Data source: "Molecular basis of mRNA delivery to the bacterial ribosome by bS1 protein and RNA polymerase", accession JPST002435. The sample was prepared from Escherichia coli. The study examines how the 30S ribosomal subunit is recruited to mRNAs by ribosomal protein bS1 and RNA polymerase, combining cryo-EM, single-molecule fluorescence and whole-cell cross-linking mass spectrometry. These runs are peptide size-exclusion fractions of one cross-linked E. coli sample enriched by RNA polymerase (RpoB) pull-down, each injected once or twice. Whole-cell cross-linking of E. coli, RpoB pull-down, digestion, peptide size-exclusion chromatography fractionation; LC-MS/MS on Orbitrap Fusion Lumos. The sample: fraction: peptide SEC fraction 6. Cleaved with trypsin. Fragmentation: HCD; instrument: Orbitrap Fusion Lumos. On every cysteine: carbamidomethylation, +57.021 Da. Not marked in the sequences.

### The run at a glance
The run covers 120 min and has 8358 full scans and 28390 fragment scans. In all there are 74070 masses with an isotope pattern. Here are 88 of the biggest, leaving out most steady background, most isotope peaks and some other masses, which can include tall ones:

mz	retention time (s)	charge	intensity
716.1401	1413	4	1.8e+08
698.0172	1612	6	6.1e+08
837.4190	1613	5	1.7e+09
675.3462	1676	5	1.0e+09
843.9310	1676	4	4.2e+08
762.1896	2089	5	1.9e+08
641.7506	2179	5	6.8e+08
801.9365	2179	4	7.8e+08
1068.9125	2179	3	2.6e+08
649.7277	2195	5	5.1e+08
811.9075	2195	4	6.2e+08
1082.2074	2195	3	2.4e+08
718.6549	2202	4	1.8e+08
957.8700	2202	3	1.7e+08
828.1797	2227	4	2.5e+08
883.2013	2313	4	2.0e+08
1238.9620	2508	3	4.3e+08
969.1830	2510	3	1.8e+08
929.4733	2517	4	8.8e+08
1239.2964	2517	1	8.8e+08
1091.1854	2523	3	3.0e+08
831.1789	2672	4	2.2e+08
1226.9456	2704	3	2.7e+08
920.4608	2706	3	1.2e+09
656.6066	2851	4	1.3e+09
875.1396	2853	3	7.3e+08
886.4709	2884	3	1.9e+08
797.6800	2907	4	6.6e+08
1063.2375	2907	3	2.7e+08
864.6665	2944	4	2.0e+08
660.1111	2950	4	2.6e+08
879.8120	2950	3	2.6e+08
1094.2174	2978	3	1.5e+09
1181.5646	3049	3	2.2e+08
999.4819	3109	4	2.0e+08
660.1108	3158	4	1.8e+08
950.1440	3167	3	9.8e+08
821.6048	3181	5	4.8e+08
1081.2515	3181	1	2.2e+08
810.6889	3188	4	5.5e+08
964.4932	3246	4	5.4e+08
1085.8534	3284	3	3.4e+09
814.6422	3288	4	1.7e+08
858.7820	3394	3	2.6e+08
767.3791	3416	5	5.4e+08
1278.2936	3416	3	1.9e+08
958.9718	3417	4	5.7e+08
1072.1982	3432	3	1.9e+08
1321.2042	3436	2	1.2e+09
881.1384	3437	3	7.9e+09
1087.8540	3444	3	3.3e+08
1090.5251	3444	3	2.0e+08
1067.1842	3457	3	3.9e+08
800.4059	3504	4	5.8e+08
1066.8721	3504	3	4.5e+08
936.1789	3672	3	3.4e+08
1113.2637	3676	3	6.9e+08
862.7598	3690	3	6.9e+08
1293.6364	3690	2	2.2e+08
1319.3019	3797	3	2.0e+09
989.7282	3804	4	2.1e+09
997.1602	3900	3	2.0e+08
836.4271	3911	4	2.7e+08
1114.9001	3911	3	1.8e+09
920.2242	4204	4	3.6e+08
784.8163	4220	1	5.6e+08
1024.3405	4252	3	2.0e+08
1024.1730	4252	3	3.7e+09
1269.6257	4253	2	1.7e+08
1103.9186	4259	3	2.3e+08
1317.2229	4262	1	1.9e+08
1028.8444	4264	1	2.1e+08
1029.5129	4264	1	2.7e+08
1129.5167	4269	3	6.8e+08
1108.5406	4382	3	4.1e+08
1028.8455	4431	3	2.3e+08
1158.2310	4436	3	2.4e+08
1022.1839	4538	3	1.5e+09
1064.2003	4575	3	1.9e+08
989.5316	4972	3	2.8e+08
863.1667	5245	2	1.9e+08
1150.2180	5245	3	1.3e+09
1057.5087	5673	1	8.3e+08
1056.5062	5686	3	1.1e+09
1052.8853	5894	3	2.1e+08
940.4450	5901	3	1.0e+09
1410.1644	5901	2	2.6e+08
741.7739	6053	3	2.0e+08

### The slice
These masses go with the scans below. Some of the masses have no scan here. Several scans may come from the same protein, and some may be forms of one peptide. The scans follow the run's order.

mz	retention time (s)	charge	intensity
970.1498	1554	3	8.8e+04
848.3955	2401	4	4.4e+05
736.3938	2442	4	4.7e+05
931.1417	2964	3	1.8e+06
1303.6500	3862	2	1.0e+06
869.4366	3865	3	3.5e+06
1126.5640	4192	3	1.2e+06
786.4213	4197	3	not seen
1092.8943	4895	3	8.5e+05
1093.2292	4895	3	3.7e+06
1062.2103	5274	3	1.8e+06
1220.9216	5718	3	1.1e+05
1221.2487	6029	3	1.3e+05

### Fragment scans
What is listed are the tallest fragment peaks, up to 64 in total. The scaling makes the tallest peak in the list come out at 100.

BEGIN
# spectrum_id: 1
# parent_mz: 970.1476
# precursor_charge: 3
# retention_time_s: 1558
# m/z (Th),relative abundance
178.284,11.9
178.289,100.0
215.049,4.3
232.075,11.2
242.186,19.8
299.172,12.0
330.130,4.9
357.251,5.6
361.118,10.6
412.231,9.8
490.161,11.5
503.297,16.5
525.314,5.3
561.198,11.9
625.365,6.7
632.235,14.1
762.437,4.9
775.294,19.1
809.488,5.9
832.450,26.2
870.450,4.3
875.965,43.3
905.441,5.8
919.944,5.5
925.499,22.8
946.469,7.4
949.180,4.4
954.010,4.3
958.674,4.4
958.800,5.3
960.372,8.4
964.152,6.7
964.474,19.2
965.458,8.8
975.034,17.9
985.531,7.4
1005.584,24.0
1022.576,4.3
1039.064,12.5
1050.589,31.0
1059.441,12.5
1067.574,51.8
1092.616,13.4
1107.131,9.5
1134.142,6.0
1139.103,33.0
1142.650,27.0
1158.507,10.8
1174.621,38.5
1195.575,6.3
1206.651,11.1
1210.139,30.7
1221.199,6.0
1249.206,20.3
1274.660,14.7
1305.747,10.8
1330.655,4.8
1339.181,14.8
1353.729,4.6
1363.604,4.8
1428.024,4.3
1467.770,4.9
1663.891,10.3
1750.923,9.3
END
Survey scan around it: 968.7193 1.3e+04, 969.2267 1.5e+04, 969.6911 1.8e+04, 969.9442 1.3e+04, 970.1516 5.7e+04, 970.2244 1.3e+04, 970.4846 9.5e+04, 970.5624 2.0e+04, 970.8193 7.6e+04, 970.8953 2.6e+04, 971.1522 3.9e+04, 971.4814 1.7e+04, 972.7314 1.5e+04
Plausible peptides:
- ACEEAAE[+14.0157]GQVVSPVNFNSPGQVVIAGHK - 0.90
From: Malonyl CoA-acyl carrier protein transacylase (fabD, P0AAI9)
Assignments:
232.075,b2
330.130,int. EEA
361.118,b3
412.231,y4
490.161,b4
503.297,y10++
525.314,y5
561.198,b5
632.235,b6
775.294,b7
832.450,y16++
875.965,y17++
925.499,y18++
946.469,y27+++
960.372,b9
964.152,p-H2O+++
964.474,p-NH3+++
975.034,y19++
1005.584,y10
1039.064,y20++
1059.441,b10
1067.574,y21++
1092.616,y11
1139.103,y22++
1158.507,b11
1174.621,y23++
1206.651,y12
1210.139,y24++
1274.660,y25++
1339.181,y26++
1353.729,y13
1467.770,y14
1663.891,y16
1750.923,y17

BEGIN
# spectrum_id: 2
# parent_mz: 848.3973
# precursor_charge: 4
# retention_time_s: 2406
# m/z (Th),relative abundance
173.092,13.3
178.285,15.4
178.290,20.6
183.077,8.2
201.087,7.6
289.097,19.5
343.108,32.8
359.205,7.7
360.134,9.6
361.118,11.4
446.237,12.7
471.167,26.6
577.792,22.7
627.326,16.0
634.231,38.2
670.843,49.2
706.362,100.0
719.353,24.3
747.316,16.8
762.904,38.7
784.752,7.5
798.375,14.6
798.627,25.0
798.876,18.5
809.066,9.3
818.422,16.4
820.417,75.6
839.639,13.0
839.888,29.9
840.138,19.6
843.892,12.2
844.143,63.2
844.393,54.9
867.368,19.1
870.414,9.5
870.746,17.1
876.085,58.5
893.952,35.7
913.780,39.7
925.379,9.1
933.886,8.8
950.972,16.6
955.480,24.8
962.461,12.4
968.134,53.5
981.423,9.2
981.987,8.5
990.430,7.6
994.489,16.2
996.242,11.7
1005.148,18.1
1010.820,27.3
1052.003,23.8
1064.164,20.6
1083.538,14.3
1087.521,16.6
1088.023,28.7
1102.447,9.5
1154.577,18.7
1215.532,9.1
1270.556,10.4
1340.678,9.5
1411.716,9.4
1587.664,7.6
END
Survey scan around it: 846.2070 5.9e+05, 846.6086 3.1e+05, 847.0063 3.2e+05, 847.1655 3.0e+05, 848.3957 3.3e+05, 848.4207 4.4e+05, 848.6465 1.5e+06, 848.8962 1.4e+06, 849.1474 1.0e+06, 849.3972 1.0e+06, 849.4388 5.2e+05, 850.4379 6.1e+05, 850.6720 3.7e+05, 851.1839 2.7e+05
Plausible peptides:
- EACQYISDHLADSNFDIASVAQHVCLSPSR - 0.99
From: Arabinose operon regulatory protein (araC, P0A9E1)
Assignments:
173.092,a2
183.077,b2-H2O
201.087,b2
289.097,int. CQ
343.108,b3-H2O
359.205,y3
360.134,int. ACQ
361.118,b3
446.237,y4
471.167,b4-H2O
577.792,y10++
627.326,y11++
634.231,b5-H2O
670.843,y12++
706.362,y13++
719.353,y6
747.316,b6-H2O
762.904,y14++
798.375,y28++++
798.627,y28++++ isotope
798.876,y28++++ 2nd isotope
818.422,y7
820.417,y15++
843.892,p-H2O++++
844.143,p-NH3++++
844.393,p-NH3++++ isotope
867.368,b15-H2O++
876.085,y24+++
893.952,y16++
913.780,y25+++
925.379,b16-NH3++
933.886,b16++
950.972,y17++
955.480,y8
968.134,y26+++
981.423,b17-H2O++
990.430,b17++
994.489,y18++
1010.820,y27+++
1052.003,y19++
1064.164,y28+++
1083.538,y9
1087.521,y20++
1088.023,y20++ isotope
1154.577,y10
1270.556,b11-H2O
1340.678,y12
1411.716,y13

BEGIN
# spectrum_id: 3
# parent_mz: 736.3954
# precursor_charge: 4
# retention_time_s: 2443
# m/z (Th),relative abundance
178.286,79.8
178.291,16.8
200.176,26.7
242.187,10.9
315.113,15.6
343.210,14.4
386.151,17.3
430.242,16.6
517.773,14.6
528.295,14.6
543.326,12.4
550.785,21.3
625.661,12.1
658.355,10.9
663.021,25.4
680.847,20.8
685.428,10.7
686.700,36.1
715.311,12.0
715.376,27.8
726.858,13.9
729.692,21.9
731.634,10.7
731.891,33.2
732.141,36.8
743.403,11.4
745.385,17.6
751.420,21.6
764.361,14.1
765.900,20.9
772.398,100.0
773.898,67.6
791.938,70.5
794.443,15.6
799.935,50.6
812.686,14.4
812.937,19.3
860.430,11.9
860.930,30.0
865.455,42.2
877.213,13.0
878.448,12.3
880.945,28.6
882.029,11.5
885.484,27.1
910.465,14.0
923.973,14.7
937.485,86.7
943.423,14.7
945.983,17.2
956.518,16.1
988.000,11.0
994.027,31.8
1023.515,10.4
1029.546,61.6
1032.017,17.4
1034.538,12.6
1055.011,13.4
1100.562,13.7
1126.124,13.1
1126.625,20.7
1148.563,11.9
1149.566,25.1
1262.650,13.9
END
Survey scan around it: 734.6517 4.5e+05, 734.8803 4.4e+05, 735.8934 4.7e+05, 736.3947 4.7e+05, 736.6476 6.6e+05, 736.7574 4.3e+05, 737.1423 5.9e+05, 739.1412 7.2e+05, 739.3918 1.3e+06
Plausible peptides:
- HSIAFPSPEGALREPNGLLALGGDLSPAR - 0.90
From: Leucyl/phenylalanyl-tRNA--protein transferase (aat, Q8X5I5)
Assignments:
343.210,y3
430.242,y4
543.326,y5
658.355,y6
663.021,b19+++
686.700,b20+++
715.376,y7
731.891,p-H2O++++
732.141,p-NH3++++
743.403,b22+++
772.398,y8
880.945,b17++
885.484,y9
937.485,b18++
956.518,y10
994.027,b19++
1029.546,b20++

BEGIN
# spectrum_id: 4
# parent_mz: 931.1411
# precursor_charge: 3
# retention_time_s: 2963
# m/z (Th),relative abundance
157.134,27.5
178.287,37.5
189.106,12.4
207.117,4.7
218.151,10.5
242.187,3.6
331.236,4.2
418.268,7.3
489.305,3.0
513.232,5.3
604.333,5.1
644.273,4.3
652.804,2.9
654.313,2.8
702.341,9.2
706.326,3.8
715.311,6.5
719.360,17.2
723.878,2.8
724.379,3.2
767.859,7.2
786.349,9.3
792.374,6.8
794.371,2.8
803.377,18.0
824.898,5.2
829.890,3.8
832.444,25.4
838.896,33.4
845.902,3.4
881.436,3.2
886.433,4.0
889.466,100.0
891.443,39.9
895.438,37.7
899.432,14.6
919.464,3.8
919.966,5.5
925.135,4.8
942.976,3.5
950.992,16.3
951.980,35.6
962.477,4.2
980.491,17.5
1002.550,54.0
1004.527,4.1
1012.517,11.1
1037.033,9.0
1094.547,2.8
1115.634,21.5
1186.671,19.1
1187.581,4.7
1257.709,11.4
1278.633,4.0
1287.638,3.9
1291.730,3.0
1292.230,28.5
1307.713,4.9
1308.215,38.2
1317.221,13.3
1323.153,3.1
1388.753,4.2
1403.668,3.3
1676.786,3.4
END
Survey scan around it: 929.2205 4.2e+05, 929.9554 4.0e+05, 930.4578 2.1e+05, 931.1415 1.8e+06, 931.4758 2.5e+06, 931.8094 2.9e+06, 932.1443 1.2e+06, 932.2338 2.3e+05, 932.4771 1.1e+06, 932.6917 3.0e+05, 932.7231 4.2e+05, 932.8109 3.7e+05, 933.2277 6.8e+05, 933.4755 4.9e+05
Plausible peptides:
- GKFMQEAVPEGTGAMAAIIGLDDASIAK - 0.99
From: Malonyl CoA-acyl carrier protein transacylase (fabD, P0AAI9)
Assignments:
218.151,y2
331.236,y3
418.268,y4
489.305,y5
513.232,int. PEGTGA
604.333,y6
702.341,b14++
719.360,y7
767.859,b15++
792.374,b7
794.371,b16-H2O++
803.377,b16++
829.890,b17-H2O++
832.444,y8
838.896,b17++
886.433,b18-H2O++
889.466,y9
891.443,b8
895.438,b18++
925.135,p-H2O+++
942.976,b19-H2O++
950.992,y20++
951.980,b19++
980.491,b20++
1002.550,y10
1037.033,b21++
1094.547,b22++
1115.634,y11
1186.671,y12
1187.581,b24++
1257.709,y13
1278.633,b26-H2O++
1287.638,b26++
1323.153,b27++
1388.753,y14
1403.668,b14
1676.786,b17

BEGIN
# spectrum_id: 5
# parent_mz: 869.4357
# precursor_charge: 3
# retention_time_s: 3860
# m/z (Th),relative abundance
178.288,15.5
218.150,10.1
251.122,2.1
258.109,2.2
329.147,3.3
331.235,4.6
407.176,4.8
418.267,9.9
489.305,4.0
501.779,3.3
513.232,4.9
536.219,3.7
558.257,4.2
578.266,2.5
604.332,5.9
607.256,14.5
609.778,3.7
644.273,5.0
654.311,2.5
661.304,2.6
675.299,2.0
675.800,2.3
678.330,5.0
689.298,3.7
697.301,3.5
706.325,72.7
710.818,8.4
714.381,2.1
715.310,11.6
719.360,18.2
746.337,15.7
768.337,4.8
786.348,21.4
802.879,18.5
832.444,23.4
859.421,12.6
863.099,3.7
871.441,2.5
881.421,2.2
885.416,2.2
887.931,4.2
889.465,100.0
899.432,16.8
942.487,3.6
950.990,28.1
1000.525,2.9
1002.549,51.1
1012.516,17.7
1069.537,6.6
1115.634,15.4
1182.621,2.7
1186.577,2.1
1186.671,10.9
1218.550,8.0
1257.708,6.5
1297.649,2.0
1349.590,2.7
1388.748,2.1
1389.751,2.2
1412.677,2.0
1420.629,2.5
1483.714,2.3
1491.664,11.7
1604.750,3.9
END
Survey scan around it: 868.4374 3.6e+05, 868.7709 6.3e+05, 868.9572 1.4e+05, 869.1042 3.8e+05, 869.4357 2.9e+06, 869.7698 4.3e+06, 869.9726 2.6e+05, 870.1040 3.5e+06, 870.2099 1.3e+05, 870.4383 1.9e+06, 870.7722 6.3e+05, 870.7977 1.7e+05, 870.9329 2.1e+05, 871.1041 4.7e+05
Relative to scan 4, this peptide measures about 185.12 Da lighter. Recurring here: scan 4's y8, y9, y10, y11, y12, y13, y14 and y20++. Shifted by that mass: that scan's b7 to 607.256 (b5 here), b8 to 706.325 (b6 here), b14 to 1218.550 (b12 here), b17 to 1491.664 (b15 here).
Plausible peptides:
- FMQEAVPEGTGAMAAIIGLDDASIAK - 0.99
From: Malonyl CoA-acyl carrier protein transacylase (fabD, P0AAI9)
Assignments:
218.150,y2
251.122,a2
258.109,int. QE
329.147,int. QEA
331.235,y3
407.176,b3
418.267,y4
489.305,y5
501.779,y10++
513.232,int. PEGTGA
536.219,b4
604.332,y6
607.256,b5
678.330,a6
689.298,b6-NH3
706.325,b6
719.360,y7
786.348,b7-NH3
832.444,y8
889.465,y9
950.990,y20++
1000.525,y21++
1002.549,y10
1115.634,y11
1186.671,y12
1218.550,b12
1257.708,y13
1349.590,b13
1388.748,y14
1389.751,y14 isotope
1420.629,b14
1491.664,b15
1604.750,b16

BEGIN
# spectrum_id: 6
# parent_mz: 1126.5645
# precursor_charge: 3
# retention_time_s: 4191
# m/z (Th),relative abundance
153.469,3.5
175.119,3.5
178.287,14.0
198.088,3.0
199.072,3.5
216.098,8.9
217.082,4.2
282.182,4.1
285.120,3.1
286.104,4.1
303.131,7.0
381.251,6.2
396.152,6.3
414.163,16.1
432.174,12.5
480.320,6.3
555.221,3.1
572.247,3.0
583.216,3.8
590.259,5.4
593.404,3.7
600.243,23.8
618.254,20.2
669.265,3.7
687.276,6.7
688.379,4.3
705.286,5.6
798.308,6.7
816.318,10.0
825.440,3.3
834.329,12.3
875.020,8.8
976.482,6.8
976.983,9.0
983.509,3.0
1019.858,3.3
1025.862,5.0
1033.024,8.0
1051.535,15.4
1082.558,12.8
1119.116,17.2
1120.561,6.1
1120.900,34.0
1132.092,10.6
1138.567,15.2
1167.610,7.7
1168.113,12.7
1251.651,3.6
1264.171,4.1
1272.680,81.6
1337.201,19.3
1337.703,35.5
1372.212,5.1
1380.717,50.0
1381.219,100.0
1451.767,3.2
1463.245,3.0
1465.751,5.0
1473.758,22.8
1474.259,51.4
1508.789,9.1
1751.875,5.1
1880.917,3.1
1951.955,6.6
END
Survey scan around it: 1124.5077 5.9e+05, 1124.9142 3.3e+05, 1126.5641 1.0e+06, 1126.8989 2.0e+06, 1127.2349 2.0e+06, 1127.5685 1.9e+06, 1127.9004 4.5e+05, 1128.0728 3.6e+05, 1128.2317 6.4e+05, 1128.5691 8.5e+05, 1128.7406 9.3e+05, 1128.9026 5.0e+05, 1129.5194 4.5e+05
Plausible peptides:
- ESSQWSEPLAVVIAENEGISLSPEHWEVVR - 0.99
From: Sulfurtransferase TusE (tusE, Q8XD82)
Assignments:
175.119,y1
198.088,int. SQ-H2O
199.072,b2-H2O
216.098,int. SQ
217.082,b2
282.182,int. PLA
285.120,int. SSQ-H2O
286.104,b3-H2O
303.131,int. SSQ
381.251,int. PLAV
414.163,b4-H2O
432.174,b4
480.320,int. PLAVV
590.259,a5
593.404,int. PLAVVI
600.243,b5-H2O
618.254,b5
687.276,b6-H2O
688.379,y5
705.286,b6
816.318,b7-H2O
825.440,y6
834.329,b7
976.482,y17++
976.983,y17++ isotope
1033.024,y18++
1051.535,y8
1082.558,y19++
1120.561,p-H2O+++
1132.092,y20++
1138.567,y9
1167.610,y21++
1168.113,y21++ isotope
1251.651,y10
1264.171,y23-NH3++
1272.680,y23++
1337.201,y24++
1337.703,y24++ isotope
1372.212,y25-NH3++
1380.717,y25++
1381.219,y25++ isotope
1451.767,y12
1473.758,y26++
1474.259,y26++ isotope
1508.789,y13
1751.875,y15
1880.917,y16
1951.955,y17

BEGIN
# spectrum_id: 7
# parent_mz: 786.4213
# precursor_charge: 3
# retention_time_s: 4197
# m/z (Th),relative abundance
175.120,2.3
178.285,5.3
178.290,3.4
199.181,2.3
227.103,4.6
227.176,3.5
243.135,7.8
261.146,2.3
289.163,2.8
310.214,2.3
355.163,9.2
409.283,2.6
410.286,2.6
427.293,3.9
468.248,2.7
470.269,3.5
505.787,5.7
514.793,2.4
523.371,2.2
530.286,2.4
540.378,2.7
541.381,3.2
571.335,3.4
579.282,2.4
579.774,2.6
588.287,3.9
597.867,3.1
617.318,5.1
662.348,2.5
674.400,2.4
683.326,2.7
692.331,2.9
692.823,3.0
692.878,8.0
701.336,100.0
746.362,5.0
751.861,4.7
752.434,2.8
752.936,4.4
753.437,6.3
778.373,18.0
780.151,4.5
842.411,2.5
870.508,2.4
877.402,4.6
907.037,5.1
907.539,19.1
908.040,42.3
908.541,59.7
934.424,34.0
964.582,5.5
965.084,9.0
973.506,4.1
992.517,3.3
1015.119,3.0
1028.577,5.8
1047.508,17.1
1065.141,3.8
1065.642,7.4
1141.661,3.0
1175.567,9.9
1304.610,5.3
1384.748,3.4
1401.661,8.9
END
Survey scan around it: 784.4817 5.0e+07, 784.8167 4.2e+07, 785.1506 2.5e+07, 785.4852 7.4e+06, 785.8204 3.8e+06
Plausible peptides:
- RIVDTLTASALNEPSAMAAALEL - 0.90
From: Malonyl CoA-acyl carrier protein transacylase (fabD, P0AAI9)
Assignments:
243.135,y2-H2O
261.146,y2
470.269,b9-H2O++
505.787,b10-H2O++
514.793,b10++
571.335,b11++
692.878,b13++
870.508,b8
973.506,y10
992.517,b20++
1028.577,b10
1141.661,b11
1384.748,b13

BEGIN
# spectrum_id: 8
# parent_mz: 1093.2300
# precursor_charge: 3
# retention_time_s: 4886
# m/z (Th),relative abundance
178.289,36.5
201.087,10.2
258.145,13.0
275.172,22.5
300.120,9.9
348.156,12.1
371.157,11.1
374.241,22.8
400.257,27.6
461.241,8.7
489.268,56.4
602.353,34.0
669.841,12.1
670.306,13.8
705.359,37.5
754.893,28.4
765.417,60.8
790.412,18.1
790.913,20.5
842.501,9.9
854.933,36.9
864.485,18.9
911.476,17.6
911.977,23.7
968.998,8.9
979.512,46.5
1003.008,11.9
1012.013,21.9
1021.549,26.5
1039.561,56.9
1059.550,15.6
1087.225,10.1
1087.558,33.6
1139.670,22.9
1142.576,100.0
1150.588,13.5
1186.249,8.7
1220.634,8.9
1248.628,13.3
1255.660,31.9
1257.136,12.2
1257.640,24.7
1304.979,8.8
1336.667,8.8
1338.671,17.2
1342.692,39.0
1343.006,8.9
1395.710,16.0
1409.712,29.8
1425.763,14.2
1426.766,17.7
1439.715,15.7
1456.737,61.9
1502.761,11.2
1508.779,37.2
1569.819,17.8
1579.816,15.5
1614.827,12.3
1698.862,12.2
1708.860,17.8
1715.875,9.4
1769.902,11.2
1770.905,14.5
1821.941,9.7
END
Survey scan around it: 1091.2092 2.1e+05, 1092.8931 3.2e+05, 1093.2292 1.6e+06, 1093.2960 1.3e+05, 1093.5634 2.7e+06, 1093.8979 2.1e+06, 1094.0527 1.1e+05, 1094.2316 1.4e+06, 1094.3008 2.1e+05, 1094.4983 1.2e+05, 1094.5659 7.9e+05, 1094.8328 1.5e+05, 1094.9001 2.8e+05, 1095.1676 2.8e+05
Plausible peptides:
- GVSFFNSVGGNVVAQVTGMGDN[+0.9840]PSLSELIGPVK - 0.35
- GVSFFNSVGGN[+0.9840]VVAQVTGMGDNPSLSELIGPVK - 0.05
Positional isomers that this scan does not fully resolve.
From: ATP synthase gamma chain (atpG, P0ABA8), if the peptide is right
Assignments under the best match:
400.257,y4
705.359,y14-NH3++
842.501,y8
1087.225,p-H2O+++
1087.558,p-NH3+++
1139.670,y11
1220.634,y25++
1409.712,y14-NH3
1426.766,y14
1508.779,y30-H2O++
1614.827,y16
1698.862,y17-NH3
1715.875,y17

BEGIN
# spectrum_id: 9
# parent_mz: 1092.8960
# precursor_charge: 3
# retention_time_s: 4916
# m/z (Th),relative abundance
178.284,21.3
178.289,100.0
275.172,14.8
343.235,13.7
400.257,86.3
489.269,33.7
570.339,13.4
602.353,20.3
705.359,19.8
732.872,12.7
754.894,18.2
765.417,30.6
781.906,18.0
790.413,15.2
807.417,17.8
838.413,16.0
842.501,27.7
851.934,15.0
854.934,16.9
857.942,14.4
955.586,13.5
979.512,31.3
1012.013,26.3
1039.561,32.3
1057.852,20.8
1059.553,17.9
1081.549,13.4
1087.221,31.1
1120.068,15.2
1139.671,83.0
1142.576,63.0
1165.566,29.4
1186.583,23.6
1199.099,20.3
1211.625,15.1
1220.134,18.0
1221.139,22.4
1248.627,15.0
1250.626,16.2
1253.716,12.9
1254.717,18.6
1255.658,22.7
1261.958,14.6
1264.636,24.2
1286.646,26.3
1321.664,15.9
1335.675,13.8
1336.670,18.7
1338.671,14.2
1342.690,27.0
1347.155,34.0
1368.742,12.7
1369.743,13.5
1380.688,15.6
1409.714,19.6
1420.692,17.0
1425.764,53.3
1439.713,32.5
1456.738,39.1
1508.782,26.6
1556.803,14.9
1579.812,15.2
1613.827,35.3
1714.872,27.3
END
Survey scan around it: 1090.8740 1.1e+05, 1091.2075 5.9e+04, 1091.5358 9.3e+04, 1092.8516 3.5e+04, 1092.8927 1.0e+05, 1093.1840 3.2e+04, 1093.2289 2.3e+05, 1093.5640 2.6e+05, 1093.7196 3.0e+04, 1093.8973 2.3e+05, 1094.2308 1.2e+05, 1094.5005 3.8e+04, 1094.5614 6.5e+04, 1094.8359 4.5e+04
Plausible peptides:
- GVSFFNSVGGNVVAQVTGMGDNPSLSELIGPVK - 0.90
From: ATP synthase gamma chain (atpG, P0ABA8)
Assignments:
343.235,y3
400.257,y4
570.339,y11++
807.417,y16++
838.413,b8
842.501,y8
857.942,y17++
955.586,y9
1087.221,p-NH3+++
1139.671,y11
1165.566,b12
1211.625,y25-NH3++
1220.134,y25++
1253.716,y12
1254.717,y12 isotope
1264.636,b13
1335.675,b14
1336.670,b14 isotope
1368.742,y13
1369.743,y13 isotope
1425.764,y14
1556.803,y15
1613.827,y16
1714.872,y17

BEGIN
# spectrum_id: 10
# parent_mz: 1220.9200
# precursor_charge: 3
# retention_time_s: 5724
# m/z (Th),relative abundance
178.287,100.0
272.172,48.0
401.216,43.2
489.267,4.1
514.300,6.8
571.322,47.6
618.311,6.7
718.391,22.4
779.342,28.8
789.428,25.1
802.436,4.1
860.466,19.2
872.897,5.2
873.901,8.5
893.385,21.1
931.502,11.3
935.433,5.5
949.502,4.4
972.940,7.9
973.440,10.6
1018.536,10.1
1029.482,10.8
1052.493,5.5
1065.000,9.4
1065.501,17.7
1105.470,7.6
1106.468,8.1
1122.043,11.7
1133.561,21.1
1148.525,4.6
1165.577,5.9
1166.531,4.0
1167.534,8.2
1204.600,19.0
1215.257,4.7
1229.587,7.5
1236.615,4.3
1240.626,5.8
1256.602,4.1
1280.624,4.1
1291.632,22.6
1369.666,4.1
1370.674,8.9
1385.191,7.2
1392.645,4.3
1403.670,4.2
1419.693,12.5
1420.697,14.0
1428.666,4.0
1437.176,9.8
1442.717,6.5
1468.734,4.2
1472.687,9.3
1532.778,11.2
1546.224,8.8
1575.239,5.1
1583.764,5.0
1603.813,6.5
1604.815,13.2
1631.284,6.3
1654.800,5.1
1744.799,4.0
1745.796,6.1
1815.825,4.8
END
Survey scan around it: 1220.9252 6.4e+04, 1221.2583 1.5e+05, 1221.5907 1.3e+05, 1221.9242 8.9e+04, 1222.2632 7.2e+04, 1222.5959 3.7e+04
Plausible peptides:
- ECAVQALYSWQLSQNDIADVEYQFLAEQDVK - 0.90
From: Transcription antitermination protein NusB (nusB, P0A782)
Assignments:
489.267,y4
618.311,y5
802.436,y7
935.433,b8
949.502,y8
1240.626,y10
1369.666,y11
1468.734,y12
1583.764,y13
1654.800,y14

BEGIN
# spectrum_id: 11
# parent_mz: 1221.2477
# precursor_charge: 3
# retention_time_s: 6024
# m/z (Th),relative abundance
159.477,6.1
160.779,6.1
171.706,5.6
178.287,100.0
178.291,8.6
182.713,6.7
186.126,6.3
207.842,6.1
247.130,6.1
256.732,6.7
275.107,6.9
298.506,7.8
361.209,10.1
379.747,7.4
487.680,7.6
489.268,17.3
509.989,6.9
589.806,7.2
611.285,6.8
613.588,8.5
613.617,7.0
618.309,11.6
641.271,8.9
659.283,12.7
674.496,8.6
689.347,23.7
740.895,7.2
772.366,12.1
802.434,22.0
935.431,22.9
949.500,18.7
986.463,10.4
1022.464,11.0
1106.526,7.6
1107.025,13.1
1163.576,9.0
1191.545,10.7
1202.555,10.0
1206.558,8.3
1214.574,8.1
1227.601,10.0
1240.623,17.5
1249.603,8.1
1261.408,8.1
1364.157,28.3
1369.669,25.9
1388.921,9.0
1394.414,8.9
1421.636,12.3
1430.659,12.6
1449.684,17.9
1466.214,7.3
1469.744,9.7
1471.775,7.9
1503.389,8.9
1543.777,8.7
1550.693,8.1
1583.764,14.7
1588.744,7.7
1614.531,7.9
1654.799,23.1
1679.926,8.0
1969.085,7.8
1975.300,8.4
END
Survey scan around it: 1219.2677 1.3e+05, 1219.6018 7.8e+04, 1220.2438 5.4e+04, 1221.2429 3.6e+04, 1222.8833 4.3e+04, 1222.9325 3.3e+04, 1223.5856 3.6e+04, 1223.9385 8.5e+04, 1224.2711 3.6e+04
Plausible peptides:
- ECAVQALYSWQLSQNDIADVEYQFLAEQDVK via the M+1 peak - 0.75
- ECAVQALYSWQLSQN[+0.9840]DIADVEYQFLAEQDVK - 0.10
From: Transcription antitermination protein NusB (nusB, P0A782)
Assignments under the best match:
361.209,y3
489.268,y4
618.309,y5
641.271,b6-H2O
659.283,b6
689.347,y6
772.366,b7
802.434,y7
935.431,b8
949.500,y8
1022.464,b9
1106.526,y19++
1107.025,y19++ isotope
1240.623,y10
1369.669,y11
1449.684,b12
1583.764,y13
1654.799,y14

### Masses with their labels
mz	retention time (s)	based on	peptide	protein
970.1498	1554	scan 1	ACEEAAE[+14.0157]GQVVSPVNFNSPGQVVIAGHK	fabD
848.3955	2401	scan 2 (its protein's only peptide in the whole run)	EACQYISDHLADSNFDIASVAQHVCLSPSR	araC (rests on one peptide)
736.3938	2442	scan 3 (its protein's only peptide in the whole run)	HSIAFPSPEGALREPNGLLALGGDLSPAR	aat (rests on one peptide)
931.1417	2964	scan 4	GKFMQEAVPEGTGAMAAIIGLDDASIAK	fabD
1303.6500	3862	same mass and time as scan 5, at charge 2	FMQEAVPEGTGAMAAIIGLDDASIAK	fabD
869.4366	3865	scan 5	FMQEAVPEGTGAMAAIIGLDDASIAK	fabD
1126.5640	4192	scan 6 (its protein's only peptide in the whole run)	ESSQWSEPLAVVIAENEGISLSPEHWEVVR	tusE (rests on one peptide)
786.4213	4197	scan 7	RIVDTLTASALNEPSAMAAALEL	fabD
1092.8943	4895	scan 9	GVSFFNSVGGNVVAQVTGMGDNPSLSELIGPVK	atpG
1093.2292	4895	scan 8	GVSFFNSVGGNVVAQVTGMGDN[+0.9840]PSLSELIGPVK (only a guess)	atpG, if the peptide is right
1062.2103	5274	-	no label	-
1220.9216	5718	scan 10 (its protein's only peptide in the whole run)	ECAVQALYSWQLSQNDIADVEYQFLAEQDVK	nusB (rests on one peptide)
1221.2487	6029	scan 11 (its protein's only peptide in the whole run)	ECAVQALYSWQLSQNDIADVEYQFLAEQDVK via the M+1 peak (modification uncertain)	nusB (rests on one peptide)

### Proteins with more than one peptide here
- Scans 1, 4, 5 and 7: 4 peptides of Malonyl CoA-acyl carrier protein transacylase (fabD, P0AAI9). These scans cover residues 118-173 and 287-309 of its 309 residues.